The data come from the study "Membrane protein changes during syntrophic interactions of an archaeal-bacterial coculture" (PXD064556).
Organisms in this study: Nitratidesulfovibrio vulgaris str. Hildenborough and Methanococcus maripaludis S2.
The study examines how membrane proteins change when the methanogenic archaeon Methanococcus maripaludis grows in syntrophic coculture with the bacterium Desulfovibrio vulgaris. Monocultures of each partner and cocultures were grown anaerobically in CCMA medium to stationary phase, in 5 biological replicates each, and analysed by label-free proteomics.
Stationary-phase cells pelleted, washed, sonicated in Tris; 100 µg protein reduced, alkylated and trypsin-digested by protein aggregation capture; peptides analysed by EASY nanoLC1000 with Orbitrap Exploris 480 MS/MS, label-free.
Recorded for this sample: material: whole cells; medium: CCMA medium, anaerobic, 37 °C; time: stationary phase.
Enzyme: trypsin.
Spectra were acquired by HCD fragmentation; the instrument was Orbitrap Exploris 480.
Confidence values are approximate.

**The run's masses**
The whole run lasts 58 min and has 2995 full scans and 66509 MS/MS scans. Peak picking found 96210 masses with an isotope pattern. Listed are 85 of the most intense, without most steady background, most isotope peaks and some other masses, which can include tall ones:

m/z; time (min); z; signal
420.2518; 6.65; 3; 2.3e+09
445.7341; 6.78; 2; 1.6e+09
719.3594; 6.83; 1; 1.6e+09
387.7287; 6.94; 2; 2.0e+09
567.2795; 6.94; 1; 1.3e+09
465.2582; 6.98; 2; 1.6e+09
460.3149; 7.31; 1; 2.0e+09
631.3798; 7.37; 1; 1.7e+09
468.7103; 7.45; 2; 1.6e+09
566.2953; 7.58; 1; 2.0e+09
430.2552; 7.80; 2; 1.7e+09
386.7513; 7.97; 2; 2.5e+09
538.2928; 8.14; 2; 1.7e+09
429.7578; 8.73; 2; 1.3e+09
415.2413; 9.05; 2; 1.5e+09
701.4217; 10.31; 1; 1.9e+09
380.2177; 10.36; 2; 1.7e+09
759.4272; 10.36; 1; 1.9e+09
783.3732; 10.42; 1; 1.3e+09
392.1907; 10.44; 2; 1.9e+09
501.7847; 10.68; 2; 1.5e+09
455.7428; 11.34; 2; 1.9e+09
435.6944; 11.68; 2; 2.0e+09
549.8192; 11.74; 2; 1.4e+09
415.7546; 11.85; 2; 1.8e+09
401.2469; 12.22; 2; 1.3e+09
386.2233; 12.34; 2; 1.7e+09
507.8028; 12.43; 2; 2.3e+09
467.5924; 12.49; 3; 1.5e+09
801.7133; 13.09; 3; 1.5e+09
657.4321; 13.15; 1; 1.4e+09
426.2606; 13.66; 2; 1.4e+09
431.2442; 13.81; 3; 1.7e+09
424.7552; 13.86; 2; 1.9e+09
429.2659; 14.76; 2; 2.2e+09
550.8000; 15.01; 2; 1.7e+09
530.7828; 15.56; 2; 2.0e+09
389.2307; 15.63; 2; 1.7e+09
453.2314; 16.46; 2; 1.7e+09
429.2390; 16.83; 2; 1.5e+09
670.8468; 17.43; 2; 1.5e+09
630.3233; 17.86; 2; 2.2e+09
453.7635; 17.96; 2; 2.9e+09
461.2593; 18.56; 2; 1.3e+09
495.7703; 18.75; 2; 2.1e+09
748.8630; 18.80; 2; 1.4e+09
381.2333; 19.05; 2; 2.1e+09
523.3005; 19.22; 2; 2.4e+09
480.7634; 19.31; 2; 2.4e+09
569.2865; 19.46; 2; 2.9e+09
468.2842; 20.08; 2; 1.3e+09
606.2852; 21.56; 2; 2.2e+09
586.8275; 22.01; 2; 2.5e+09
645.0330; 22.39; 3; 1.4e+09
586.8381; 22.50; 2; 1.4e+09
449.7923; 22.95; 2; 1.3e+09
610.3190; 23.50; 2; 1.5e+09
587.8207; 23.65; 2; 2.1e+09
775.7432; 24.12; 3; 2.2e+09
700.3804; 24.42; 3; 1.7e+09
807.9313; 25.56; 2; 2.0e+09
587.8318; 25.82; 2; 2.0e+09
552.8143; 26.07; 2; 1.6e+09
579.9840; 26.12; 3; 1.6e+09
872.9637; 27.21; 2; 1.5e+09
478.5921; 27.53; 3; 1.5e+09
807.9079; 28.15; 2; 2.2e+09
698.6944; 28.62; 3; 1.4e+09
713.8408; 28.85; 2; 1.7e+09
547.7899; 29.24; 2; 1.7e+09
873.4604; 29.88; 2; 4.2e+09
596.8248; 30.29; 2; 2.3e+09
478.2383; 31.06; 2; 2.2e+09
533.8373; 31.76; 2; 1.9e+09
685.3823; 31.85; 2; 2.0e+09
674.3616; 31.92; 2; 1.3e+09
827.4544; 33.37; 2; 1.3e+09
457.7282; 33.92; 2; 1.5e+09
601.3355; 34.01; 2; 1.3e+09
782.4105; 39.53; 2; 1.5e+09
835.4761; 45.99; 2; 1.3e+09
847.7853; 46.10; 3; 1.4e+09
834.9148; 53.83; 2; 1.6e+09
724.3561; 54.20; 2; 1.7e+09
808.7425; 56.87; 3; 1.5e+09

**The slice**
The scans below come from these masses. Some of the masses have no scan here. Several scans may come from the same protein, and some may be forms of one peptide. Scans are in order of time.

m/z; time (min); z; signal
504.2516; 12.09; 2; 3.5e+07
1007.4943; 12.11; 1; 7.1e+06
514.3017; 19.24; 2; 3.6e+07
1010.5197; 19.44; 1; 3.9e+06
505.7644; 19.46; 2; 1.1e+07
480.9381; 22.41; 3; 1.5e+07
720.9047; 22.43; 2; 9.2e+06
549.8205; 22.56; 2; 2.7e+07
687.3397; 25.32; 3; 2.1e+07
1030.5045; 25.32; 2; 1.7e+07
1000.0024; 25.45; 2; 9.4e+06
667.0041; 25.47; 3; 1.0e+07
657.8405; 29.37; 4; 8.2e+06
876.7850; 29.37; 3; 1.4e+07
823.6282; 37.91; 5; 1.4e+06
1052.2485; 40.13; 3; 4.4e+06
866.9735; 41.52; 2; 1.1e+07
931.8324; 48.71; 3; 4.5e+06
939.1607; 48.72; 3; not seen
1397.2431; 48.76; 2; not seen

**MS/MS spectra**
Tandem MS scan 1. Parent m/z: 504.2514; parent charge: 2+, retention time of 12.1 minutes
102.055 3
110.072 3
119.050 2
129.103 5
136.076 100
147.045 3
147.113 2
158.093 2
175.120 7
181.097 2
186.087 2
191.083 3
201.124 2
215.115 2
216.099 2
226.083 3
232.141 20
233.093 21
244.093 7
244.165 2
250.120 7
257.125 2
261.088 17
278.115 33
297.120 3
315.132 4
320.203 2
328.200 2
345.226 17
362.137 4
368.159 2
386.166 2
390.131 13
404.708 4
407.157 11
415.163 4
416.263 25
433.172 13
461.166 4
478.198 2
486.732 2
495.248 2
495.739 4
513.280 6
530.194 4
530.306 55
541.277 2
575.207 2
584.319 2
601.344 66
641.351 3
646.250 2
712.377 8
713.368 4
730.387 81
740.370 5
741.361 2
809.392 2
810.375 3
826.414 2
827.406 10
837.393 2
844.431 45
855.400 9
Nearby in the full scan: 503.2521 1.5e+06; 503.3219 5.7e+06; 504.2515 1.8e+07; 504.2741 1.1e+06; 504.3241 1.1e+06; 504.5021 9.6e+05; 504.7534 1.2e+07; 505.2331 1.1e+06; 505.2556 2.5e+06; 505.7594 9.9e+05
Call: YNEANAIGR - almost certain, 99%
Peaks accounted for:
102.055: E immonium
136.076: Y immonium
158.093: y1-17
175.120: y1
186.087: int. AN
215.115: y2-17
216.099: int. NE-28
226.083: int. NE-18
232.141: y2
244.093: int. NE
250.120: a2
257.125: int. ANA
261.088: b2-17
278.115: b2
297.120: int. NEA-18
315.132: int. NEA
328.200: y3-17
345.226: y3
386.166: int. EANA
390.131: b3-17
407.157: b3
416.263: y4
461.166: b4-17
478.198: b4
495.248: p-18(2+)
495.739: p-17(2+)
513.280: y5-17
530.306: y5
575.207: b5-17
584.319: y6-17
601.344: y6
646.250: b6-17
712.377: y7-18
730.387: y7
826.414: y8-18
827.406: y8-17
844.431: y8

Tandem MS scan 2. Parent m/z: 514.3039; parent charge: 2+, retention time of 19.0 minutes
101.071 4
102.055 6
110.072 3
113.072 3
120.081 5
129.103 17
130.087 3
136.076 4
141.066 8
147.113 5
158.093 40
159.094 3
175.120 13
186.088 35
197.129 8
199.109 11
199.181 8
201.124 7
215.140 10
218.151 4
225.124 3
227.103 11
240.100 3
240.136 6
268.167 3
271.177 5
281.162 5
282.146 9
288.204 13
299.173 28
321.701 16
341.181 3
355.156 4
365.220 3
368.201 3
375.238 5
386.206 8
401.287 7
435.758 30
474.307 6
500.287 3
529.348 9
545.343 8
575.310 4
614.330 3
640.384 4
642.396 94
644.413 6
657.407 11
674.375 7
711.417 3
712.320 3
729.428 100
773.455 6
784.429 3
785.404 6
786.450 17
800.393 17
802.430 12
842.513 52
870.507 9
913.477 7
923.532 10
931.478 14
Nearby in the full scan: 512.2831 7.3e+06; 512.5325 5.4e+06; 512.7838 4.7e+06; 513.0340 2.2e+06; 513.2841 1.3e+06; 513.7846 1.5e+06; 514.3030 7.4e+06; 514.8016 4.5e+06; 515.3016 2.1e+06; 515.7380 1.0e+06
Call: NALSPAVISR - highly likely, 95%
Peaks accounted for:
158.093: a2
175.120: y1
186.088: b2
201.124: int. LS
268.167: int. PAV
271.177: a3
281.162: b3-18
282.146: b3-17
299.173: b3
321.701: y6(2+)
365.220: y7(2+)
375.238: y3
386.206: b4
474.307: y4
545.343: y5
642.396: y6
711.417: y7-18
729.428: y7
842.513: y8
Probably mixed in: ILGENPDLR [z=2] - y2 288.204, y4 500.287, y5 614.330, y7 800.393, y8 913.477

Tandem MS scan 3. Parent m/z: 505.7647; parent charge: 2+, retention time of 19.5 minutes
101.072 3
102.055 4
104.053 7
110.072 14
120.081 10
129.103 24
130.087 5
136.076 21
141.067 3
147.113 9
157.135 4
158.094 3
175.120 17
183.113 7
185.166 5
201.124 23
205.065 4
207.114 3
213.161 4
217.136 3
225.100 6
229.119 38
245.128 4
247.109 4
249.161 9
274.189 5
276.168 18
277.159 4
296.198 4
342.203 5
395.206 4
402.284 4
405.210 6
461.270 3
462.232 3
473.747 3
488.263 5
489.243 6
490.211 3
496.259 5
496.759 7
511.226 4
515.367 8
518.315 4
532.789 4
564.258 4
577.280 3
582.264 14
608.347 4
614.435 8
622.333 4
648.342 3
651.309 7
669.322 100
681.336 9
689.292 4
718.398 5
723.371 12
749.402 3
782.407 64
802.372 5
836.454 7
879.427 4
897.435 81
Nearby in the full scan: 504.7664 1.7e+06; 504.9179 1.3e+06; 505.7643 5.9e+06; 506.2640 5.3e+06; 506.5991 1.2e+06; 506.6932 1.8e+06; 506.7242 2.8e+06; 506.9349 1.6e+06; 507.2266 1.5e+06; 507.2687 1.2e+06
Call: IDIYTETR - almost certain, 99%
Peaks accounted for:
102.055: E immonium
136.076: Y immonium
158.094: y1-17
175.120: y1
201.124: a2
229.119: b2
276.168: y2
342.203: b3
405.210: y3
496.759: p-18(2+)
651.309: y5-18
669.322: y5
782.407: y6
879.427: y7-18
897.435: y7
Probably mixed in: SHSAAGAVIDFAKDK [z=3] - y1 147.113, b2 225.100, y4 461.270, b6 511.226, b7 582.264, y5 608.347, b8 681.336, y6 723.371, y7 836.454

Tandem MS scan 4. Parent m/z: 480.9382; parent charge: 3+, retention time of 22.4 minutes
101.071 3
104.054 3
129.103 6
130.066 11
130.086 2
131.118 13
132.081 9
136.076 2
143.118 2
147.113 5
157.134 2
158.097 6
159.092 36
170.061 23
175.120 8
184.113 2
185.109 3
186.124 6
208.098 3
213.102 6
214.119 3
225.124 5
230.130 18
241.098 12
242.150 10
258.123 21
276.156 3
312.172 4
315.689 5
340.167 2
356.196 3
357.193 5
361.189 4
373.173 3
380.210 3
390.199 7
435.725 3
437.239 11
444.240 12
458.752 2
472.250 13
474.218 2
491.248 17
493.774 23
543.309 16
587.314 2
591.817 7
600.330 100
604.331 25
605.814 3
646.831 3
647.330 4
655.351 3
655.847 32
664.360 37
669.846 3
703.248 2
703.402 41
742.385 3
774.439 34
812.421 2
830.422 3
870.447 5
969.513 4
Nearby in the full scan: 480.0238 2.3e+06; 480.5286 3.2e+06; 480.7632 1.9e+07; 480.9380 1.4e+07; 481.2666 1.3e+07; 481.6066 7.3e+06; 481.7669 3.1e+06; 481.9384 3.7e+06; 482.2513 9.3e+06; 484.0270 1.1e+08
Call: IQNVVQELRGER - almost certain, 99%
Peaks accounted for:
101.071: Q immonium
175.120: y1
186.124: int. NV-28
214.119: int. NV
225.124: b2-17
242.150: b2
315.689: y5(2+)
356.196: b3
380.210: y6(2+)
435.725: y7-17(2+)
444.240: y7(2+)
493.774: y8(2+)
543.309: y9(2+)
591.817: y10-17(2+)
600.330: y10(2+)
655.351: y11-18(2+)
655.847: y11-17(2+)
664.360: y11(2+)
742.385: y6-17
870.447: y7-17
969.513: y8-17
Probably mixed in: WAVLTNEK [z=2] - y1 147.113, b2 258.123, y2 276.156, b3 357.193, y3 390.199, y4 491.248, y5 604.331, y6 703.402, y7 774.439

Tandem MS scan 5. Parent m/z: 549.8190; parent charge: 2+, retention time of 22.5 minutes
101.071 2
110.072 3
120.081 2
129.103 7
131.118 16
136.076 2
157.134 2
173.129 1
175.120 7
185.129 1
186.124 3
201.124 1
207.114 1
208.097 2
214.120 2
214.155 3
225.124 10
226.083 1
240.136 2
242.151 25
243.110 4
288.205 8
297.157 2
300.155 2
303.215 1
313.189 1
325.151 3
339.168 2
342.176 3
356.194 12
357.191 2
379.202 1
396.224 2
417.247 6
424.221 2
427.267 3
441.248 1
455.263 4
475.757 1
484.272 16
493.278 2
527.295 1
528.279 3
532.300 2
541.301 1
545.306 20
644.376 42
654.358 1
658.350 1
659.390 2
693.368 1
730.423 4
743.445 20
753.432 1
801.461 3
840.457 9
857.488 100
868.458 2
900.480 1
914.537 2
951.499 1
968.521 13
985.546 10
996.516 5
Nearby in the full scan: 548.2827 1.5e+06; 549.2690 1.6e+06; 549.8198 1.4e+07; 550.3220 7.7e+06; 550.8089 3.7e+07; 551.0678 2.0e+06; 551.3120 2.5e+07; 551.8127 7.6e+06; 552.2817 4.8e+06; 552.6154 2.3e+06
Compared with scan 4, the neutral mass is about 342.17 Da lighter. Shared peaks include that scan's b2, b3 and y1. Moved by the same mass, divided by the ion's charge: scan 4's y11(2+) to 493.278 (y8(2+) here).
Call: IQNVVQELR - almost certain, 99%
Peaks accounted for:
101.071: Q immonium
175.120: y1
186.124: int. NV-28
214.120: int. NV
214.155: a2
225.124: b2-17
242.151: b2
243.110: int. QN
288.205: y2
313.189: int. NVV
339.168: b3-17
342.176: int. QNV
356.194: b3
417.247: y3
427.267: a4
441.248: int. QNVV
455.263: b4
484.272: y8-18(2+)
493.278: y8(2+)
527.295: y4-18
528.279: y4-17
541.301: p-17(2+)
545.306: y4
644.376: y5
743.445: y6
840.457: y7-17
857.488: y7
968.521: y8-17
985.546: y8
Probably mixed in: ADIAALSQGVR [z=2] - b3 300.155, y6 659.390, y7 730.423, y8 801.461

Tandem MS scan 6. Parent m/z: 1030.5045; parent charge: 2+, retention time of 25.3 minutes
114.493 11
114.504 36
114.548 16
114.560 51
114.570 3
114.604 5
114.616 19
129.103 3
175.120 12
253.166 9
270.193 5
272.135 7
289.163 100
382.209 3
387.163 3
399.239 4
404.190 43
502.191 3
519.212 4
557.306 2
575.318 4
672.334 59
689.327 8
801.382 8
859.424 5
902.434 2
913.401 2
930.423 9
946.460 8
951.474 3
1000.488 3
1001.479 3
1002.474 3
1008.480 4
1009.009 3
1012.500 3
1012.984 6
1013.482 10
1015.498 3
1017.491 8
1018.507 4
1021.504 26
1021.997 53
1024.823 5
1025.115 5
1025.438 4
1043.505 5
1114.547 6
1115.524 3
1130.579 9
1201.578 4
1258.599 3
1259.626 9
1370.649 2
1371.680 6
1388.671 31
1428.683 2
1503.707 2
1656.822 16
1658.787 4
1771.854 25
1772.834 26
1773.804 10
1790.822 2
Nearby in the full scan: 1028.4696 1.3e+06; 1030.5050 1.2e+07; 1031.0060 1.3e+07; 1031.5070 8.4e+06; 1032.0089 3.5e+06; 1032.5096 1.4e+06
Call: LREASDEELASGLGIDDNR - almost certain, 99%
Peaks accounted for:
175.120: y1
253.166: b2-17
270.193: b2
272.135: y2-17
289.163: y2
382.209: b3-17
387.163: y3-17
399.239: b3
404.190: y3
502.191: y4-17
519.212: y4
557.306: b5
672.334: b6
689.327: y6
801.382: b7
859.424: y8
913.401: b8-17
930.423: b8
946.460: y9
1000.488: y10-17
1017.491: y10
1021.504: p-18(2+)
1021.997: p-17(2+)
1043.505: b9
1114.547: b10
1130.579: y11
1201.578: b11
1258.599: b12
1259.626: y12
1370.649: y13-18
1371.680: b13
1388.671: y13
1428.683: b14
1503.707: y14
1656.822: b16
1771.854: b17
1773.804: y17-17
1790.822: y17

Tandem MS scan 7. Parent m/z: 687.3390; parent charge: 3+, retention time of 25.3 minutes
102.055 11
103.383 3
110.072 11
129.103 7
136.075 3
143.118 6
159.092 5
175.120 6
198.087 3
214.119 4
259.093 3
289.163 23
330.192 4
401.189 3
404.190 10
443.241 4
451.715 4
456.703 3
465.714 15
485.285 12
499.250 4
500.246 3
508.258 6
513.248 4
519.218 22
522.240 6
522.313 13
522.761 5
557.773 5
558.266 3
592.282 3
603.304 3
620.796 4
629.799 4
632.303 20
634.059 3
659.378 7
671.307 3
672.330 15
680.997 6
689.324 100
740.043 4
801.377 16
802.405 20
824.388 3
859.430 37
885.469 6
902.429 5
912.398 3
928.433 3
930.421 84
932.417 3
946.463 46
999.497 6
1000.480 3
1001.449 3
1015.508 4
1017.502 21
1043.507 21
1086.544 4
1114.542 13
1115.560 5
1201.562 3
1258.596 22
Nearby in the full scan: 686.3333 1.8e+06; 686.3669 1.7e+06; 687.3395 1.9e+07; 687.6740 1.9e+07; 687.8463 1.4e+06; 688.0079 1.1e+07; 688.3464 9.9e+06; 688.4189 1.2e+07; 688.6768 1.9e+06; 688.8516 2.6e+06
Same neutral mass as scan 6, in a different charge state and at about the same time. Shared peaks include scan 6's y1, y2, y3, y4, y6, y8, y9 and y10.
Call: LREASDEELASGLGIDDNR - almost certain, 99%
Peaks accounted for:
102.055: E immonium
175.120: y1
259.093: int. EE
289.163: y2
401.189: b7(2+)
404.190: y3
465.714: b8(2+)
500.246: y10-18(2+)
513.248: b9-18(2+)
519.218: y4
557.773: b10(2+)
592.282: b11-18(2+)
620.796: b12-18(2+)
629.799: b12(2+)
632.303: y5
671.307: y6-18
672.330: b6
689.324: y6
801.377: b7
802.405: y7
859.430: y8
902.429: a8
930.421: b8
946.463: y9
999.497: y10-18
1000.480: y10-17
1015.508: a9
1017.502: y10
1043.507: b9
1086.544: a10
1114.542: b10
1258.596: b12

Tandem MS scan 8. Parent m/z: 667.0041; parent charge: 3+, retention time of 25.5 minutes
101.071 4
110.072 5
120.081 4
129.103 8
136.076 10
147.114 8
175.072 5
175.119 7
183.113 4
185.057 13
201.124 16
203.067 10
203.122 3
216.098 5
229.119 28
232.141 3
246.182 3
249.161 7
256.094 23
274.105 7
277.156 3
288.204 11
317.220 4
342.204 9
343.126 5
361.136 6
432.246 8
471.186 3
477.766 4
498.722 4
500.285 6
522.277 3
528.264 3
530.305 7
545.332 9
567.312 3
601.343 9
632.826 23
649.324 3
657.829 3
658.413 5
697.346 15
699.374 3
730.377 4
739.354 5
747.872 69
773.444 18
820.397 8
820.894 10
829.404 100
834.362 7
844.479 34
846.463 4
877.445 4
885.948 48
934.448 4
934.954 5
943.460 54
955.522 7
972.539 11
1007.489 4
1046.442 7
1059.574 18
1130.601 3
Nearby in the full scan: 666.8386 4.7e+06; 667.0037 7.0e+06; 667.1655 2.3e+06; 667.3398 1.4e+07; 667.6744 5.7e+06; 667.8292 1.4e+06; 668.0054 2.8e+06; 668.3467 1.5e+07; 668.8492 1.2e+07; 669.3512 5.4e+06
Against scan 3, this peptide measures about 988.48 Da heavier. The peaks in common include that scan's b2, b3 and y1.
Call: IDIYTETRYNEANAIGR - almost certain, 99%
Peaks accounted for:
136.076: Y immonium
175.119: y1
201.124: a2
229.119: b2
232.141: y2
249.161: int. IY-28
277.156: int. IY
342.204: b3
530.305: y5
601.343: y6
632.826: y11(2+)
697.346: y12(2+)
739.354: y13-17(2+)
747.872: y13(2+)
820.397: y14-18(2+)
820.894: y14-17(2+)
829.404: y14(2+)
885.948: y15(2+)
934.448: y16-18(2+)
934.954: y16-17(2+)
943.460: y16(2+)
1007.489: y9
Probably mixed in: DSASQADIIDAVK [z=2] - y1 147.114, b2 203.067, y2 246.182, b3 274.105, y3 317.220, b4 361.136, y4 432.246, y5 545.332, y6 658.413, y7 773.444, y8 844.479, y9 972.539, y10 1059.574, y11 1130.601

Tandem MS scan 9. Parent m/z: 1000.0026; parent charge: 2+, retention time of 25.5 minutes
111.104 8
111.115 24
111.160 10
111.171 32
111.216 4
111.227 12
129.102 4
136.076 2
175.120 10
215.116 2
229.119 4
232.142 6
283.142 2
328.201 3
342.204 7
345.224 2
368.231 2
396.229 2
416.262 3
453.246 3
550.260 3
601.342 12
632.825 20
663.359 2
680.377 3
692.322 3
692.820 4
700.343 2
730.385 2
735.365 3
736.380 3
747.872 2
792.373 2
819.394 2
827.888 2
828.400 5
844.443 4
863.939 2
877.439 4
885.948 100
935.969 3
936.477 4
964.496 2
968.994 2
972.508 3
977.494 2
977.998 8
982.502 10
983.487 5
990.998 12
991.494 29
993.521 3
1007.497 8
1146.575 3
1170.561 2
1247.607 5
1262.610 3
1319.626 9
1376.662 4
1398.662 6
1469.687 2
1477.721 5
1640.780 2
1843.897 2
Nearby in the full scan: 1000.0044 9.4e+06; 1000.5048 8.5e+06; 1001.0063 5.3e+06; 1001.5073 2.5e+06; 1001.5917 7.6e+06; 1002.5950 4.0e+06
Same neutral mass as scan 8, at another charge and at about the same time. Recurring here: that scan's b3, y1, y2, y6, y9, y11(2+), y13(2+) and y15(2+).
Call: IDIYTETRYNEANAIGR - almost certain, 99%
Peaks accounted for:
136.076: Y immonium
175.120: y1
215.116: y2-17
229.119: b2
232.142: y2
328.201: y3-17
342.204: b3
345.224: y3
416.262: y4
550.260: int. ETRY
601.342: y6
632.825: y11(2+)
730.385: y7
735.365: b6
747.872: y13(2+)
792.373: b13(2+)
827.888: b14(2+)
844.443: y8
877.439: y15-17(2+)
885.948: y15(2+)
990.998: p-18(2+)
991.494: p-17(2+)
1007.497: y9
1146.575: y10-17
1247.607: y11-17
1376.662: y12-17
1398.662: b11
1469.687: b12
1477.721: y13-17
1640.780: y14-17

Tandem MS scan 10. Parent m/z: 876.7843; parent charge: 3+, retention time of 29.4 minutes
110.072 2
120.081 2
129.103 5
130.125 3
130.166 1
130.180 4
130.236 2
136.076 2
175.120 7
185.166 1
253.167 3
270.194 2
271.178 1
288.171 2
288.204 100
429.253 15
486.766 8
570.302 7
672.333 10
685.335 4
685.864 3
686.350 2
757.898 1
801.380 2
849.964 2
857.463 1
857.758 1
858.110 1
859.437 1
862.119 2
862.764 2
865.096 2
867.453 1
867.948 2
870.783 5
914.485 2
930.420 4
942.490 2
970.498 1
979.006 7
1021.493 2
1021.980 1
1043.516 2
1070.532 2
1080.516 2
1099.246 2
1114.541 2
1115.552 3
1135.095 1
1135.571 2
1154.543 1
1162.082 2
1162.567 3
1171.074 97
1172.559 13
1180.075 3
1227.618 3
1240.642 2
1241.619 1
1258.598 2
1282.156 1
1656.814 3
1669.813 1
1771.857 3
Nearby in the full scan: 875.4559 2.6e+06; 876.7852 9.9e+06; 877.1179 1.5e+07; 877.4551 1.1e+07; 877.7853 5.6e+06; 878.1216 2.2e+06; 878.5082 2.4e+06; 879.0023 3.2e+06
Compared with scan 7, the neutral mass is about 568.34 Da heavier. The peaks in common include that scan's b6, b7, b8, b10, b12 and y1.
Call: LREASDEELASGLGIDDNRIADLR - almost certain, 99%
Peaks accounted for:
175.120: y1
253.167: b2-17
270.194: b2
271.178: y2-17
288.204: y2
429.253: y7(2+)
486.766: y8(2+)
672.333: b6
686.350: b13(2+)
757.898: y14(2+)
801.380: b7
849.964: y16(2+)
870.783: p-18(3+)
914.485: y17(2+)
930.420: b8
970.498: y18-17(2+)
979.006: y18(2+)
1021.493: b19(2+)
1070.532: y9-17
1114.541: b10
1115.552: y21(2+)
1162.567: b22-17(2+)
1171.074: b22(2+)
1180.075: y22(2+)
1227.618: b23(2+)
1240.642: y11-17
1258.598: b12
1656.814: b16

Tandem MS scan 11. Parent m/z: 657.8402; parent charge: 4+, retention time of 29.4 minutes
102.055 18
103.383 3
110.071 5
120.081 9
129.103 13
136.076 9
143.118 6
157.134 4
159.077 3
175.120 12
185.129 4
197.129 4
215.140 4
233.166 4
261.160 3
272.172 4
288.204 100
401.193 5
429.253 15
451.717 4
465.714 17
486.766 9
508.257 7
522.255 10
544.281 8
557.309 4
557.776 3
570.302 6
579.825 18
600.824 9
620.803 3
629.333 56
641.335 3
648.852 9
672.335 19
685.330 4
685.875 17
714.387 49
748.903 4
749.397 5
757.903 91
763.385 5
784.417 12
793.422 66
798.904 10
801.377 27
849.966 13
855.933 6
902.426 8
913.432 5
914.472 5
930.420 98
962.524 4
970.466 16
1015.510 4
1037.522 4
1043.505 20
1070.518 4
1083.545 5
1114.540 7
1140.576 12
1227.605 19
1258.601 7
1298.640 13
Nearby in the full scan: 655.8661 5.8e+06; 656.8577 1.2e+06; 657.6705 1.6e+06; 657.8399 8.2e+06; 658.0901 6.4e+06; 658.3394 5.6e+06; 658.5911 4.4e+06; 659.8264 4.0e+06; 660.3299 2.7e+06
The same neutral mass as scan 10, at another charge and at about the same time. Shared peaks include that scan's b12, b23(2+), y1, y2, y7(2+), y8(2+), y14(2+) and y16(2+).
Call: LREASDEELASGLGIDDNRIADLR - almost certain, 99%
Peaks accounted for:
102.055: E immonium
157.134: int. LA-28
159.077: int. AS
175.120: y1
185.129: int. LA
288.204: y2
401.193: b7(2+)
429.253: y7(2+)
465.714: b8(2+)
486.766: y8(2+)
522.255: b9(2+)
544.281: y9(2+)
557.309: b5
557.776: b10(2+)
600.824: y10(2+)
629.333: y11(2+)
672.335: b6
685.875: y12(2+)
714.387: y13(2+)
748.903: y14-18(2+)
749.397: y14-17(2+)
757.903: y14(2+)
784.417: y15-18(2+)
793.422: y15(2+)
801.377: b7
849.966: y16(2+)
902.426: a8
930.420: b8
1015.510: a9
1043.505: b9
1070.518: y9-17
1114.540: b10
1227.605: b23(2+)
1258.601: b12

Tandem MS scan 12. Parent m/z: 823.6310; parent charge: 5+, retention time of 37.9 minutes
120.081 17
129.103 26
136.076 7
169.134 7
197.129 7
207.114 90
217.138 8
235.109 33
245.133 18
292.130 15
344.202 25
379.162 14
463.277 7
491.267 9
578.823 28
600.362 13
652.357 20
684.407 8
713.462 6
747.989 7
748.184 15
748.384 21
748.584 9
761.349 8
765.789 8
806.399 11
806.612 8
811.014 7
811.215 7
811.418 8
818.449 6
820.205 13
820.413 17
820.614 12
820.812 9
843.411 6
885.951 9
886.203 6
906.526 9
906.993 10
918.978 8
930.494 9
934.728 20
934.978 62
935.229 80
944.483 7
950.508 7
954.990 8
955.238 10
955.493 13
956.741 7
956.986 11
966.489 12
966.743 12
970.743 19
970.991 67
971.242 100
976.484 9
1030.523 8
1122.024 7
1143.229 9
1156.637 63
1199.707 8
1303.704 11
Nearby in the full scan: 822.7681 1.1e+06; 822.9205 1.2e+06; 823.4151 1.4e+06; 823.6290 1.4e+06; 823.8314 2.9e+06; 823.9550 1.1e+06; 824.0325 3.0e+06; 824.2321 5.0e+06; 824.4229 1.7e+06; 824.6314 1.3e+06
Call: not identified

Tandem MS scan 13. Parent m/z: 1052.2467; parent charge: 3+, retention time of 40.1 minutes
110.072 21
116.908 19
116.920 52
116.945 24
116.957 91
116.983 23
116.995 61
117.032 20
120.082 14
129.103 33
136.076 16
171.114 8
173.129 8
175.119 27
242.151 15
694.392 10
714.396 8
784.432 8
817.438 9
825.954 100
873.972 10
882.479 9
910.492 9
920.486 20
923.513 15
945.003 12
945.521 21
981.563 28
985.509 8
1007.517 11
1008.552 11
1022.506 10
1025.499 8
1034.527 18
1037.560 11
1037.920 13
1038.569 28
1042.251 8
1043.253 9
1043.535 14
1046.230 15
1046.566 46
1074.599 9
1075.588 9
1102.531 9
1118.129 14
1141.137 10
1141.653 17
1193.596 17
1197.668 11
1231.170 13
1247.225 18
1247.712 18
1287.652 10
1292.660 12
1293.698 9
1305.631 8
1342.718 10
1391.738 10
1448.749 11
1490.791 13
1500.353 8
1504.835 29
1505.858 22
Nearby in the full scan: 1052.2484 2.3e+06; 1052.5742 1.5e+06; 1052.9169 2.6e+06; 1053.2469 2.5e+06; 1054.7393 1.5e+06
Call: IQNVVQELRGERIDIVVWSPEIATYAR - highly likely, 90%
Peaks accounted for:
136.076: Y immonium
175.119: y1
242.151: b2
694.392: y6
817.438: b14-17(2+)
825.954: b14(2+)
873.972: b15-17(2+)
882.479: b15(2+)
920.486: y8
923.513: b16-17(2+)
981.563: b17(2+)
1007.517: y9
1046.230: p-18(3+)
1046.566: p-17(3+)
1074.599: b18(2+)
1118.129: b19(2+)
1193.596: y10
1231.170: b21(2+)
1292.660: y11
1391.738: y12
1448.749: y25-17(2+)
1490.791: b26(2+)
1504.835: y13

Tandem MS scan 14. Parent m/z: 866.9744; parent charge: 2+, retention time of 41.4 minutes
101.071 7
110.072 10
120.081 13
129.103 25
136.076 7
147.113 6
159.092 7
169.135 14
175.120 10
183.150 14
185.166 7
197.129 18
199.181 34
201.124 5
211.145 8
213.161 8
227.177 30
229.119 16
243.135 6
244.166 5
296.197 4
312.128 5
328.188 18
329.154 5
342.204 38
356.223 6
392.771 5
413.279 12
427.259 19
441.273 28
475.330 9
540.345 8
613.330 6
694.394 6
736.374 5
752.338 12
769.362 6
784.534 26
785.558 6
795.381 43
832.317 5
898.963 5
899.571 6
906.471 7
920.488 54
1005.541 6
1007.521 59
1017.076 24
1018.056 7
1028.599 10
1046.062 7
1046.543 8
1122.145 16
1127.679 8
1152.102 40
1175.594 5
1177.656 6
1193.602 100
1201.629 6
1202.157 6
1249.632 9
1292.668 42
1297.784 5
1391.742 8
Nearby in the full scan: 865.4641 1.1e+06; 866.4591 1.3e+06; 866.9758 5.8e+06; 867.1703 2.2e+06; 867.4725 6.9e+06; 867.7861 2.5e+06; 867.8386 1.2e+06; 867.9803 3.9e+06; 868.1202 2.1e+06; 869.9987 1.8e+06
Against scan 13, the neutral mass is about 1421.78 Da lighter. Recurring here: scan 13's y1, y6, y8, y9, y10, y11 and y12.
Call: IDIVVWSPEIATYAR - almost certain, 99%
Peaks accounted for:
136.076: Y immonium
159.092: W immonium
175.120: y1
185.166: int. IV-28
201.124: a2
213.161: int. IV
229.119: b2
243.135: int. EI
328.188: int. DIV
342.204: b3
413.279: a4
427.259: int. DIVV
441.273: b4
540.345: b5
694.394: y6
920.488: y8
1007.521: y9
1175.594: y10-18
1193.602: y10
1292.668: y11
1391.742: y12

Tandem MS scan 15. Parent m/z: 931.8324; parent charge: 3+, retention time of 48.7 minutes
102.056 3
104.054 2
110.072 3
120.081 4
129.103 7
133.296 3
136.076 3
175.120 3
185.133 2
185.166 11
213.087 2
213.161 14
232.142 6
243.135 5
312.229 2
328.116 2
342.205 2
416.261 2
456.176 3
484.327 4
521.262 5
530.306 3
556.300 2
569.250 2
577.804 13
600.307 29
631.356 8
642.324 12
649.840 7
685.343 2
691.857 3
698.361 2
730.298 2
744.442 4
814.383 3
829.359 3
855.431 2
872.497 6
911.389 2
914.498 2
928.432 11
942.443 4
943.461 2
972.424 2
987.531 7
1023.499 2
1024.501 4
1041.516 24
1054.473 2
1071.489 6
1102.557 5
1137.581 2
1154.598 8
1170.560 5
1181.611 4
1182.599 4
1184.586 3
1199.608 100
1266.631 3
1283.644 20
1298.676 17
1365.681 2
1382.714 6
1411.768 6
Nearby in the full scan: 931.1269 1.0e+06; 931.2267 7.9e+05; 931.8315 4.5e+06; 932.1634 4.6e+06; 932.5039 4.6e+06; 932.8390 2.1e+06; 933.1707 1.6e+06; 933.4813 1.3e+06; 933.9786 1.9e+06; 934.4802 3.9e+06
Call: IVVDEEENLLEVIVPDDQLTNAIGR - almost certain, 99%
Peaks accounted for:
102.056: E immonium
175.120: y1
185.166: a2
213.087: int. PD
213.161: b2
232.142: y2
243.135: int. LE
312.229: b3
328.116: int. PDD
342.205: int. LEV
416.261: y4
456.176: int. PDDQ
530.306: y5
556.300: b5
600.307: y11(2+)
631.356: y6
649.840: y12(2+)
685.343: b6
744.442: y7
814.383: b7
872.497: y8
928.432: b8
987.531: y9
1023.499: b9-18
1041.516: b9
1102.557: y10
1137.581: b10-17
1154.598: b10
1199.608: y11
1283.644: b11
1298.676: y12
1365.681: b12-17
1382.714: b12
1411.768: y13

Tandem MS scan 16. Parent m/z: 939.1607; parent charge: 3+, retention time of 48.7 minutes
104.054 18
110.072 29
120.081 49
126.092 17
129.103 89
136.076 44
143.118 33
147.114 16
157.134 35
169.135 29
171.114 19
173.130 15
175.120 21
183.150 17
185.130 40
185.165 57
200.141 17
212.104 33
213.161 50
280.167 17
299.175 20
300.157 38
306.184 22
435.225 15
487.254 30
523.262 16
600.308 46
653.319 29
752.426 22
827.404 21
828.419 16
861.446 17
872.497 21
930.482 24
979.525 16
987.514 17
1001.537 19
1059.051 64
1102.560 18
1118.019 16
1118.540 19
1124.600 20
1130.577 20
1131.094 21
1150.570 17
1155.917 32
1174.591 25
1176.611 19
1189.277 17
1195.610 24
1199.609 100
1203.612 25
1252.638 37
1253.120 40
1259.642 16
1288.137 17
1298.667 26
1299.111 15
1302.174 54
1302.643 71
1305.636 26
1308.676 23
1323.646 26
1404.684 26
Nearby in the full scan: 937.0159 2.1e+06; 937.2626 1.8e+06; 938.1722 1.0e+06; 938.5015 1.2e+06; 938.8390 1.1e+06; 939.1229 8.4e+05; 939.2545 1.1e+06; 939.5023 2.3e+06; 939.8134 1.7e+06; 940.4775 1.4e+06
Call: IVVDEEENLLEVIVPDDQLTNAIGR and a sodium ion in place of a proton (+21.982 Da), position not fixed by the fragments - about even, 40%
Peaks accounted for:
175.120: y1
185.165: a2
213.161: b2
299.175: int. NAI
600.308: y11(2+)
872.497: y8
987.514: y9
1001.537: y18(2+)
1102.560: y10
1130.577: y20(2+)
1199.609: y11
1298.667: y12
1305.636: b11
1404.684: b12

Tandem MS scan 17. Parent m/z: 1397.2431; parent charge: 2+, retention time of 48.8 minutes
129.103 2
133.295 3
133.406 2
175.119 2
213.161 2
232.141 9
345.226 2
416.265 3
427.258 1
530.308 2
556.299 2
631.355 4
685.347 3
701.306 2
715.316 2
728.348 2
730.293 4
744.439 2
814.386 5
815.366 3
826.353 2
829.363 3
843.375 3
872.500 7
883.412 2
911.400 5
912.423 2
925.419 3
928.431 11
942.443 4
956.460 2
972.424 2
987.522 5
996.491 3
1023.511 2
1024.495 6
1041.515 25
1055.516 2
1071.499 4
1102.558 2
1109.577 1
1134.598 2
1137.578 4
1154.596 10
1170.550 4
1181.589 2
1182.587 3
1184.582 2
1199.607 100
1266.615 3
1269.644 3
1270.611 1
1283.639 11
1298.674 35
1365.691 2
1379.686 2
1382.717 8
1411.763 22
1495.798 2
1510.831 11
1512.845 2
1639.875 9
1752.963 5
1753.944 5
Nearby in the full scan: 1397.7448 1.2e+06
Same neutral mass as scan 15, at another charge and at about the same time. The peaks in common include that scan's y6, y7, y8, y9, y10, y11, y12 and y13.
Call: IVVDEEENLLEVIVPDDQLTNAIGR - almost certain, 99%
Peaks accounted for:
175.119: y1
213.161: b2
232.141: y2
345.226: y3
416.265: y4
427.258: b4
530.308: y5
556.299: b5
631.355: y6
685.347: b6
744.439: y7
814.386: b7
872.500: y8
911.400: b8-17
928.431: b8
987.522: y9
1023.511: b9-18
1024.495: b9-17
1041.515: b9
1102.558: y10
1137.578: b10-17
1154.596: b10
1181.589: y11-18
1182.587: y11-17
1199.607: y11
1266.615: b11-17
1283.639: b11
1298.674: y12
1365.691: b12-17
1382.717: b12
1411.763: y13
1495.798: b13
1510.831: y14
1639.875: y15
1752.963: y16

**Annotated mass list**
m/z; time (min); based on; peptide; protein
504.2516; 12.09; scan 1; YNEANAIGR; nusA
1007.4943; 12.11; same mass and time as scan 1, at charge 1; YNEANAIGR; nusA
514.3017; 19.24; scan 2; NALSPAVISR; nusA
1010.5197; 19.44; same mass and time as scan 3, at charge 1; IDIYTETR; nusA
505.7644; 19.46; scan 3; IDIYTETR; nusA
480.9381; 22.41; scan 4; IQNVVQELRGER; nusA
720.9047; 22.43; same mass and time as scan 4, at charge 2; IQNVVQELRGER; nusA
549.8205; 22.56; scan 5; IQNVVQELR; nusA
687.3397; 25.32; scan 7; LREASDEELASGLGIDDNR; nusA
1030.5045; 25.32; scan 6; LREASDEELASGLGIDDNR; nusA
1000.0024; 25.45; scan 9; IDIYTETRYNEANAIGR; nusA
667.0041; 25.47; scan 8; IDIYTETRYNEANAIGR; nusA
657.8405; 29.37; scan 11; LREASDEELASGLGIDDNRIADLR; nusA
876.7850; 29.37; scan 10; LREASDEELASGLGIDDNRIADLR; nusA
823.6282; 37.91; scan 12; no label; -
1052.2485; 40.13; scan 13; IQNVVQELRGERIDIVVWSPEIATYAR; nusA
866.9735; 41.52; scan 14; IDIVVWSPEIATYAR; nusA
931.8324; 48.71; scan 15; IVVDEEENLLEVIVPDDQLTNAIGR; nusA
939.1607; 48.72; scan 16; IVVDEEENLLEVIVPDDQLTNAIGR with a sodium ion in place of a proton (+21.982 Da) (unlocalised) (only a guess); nusA, if the peptide is right
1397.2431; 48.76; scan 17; IVVDEEENLLEVIVPDDQLTNAIGR; nusA

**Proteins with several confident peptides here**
- Scans 1, 2, 3, 4, 5, 6, 7, 8, 9, 10, 11, 13, 14, 15 and 17: 11 peptides of Transcription termination/antitermination protein NusA (nusA, Q72EQ9, Nitratidesulfovibrio vulgaris). These scans cover residues 262-323, 339-355 and 382-405 of its 428 residues. Scan 16 may belong here too.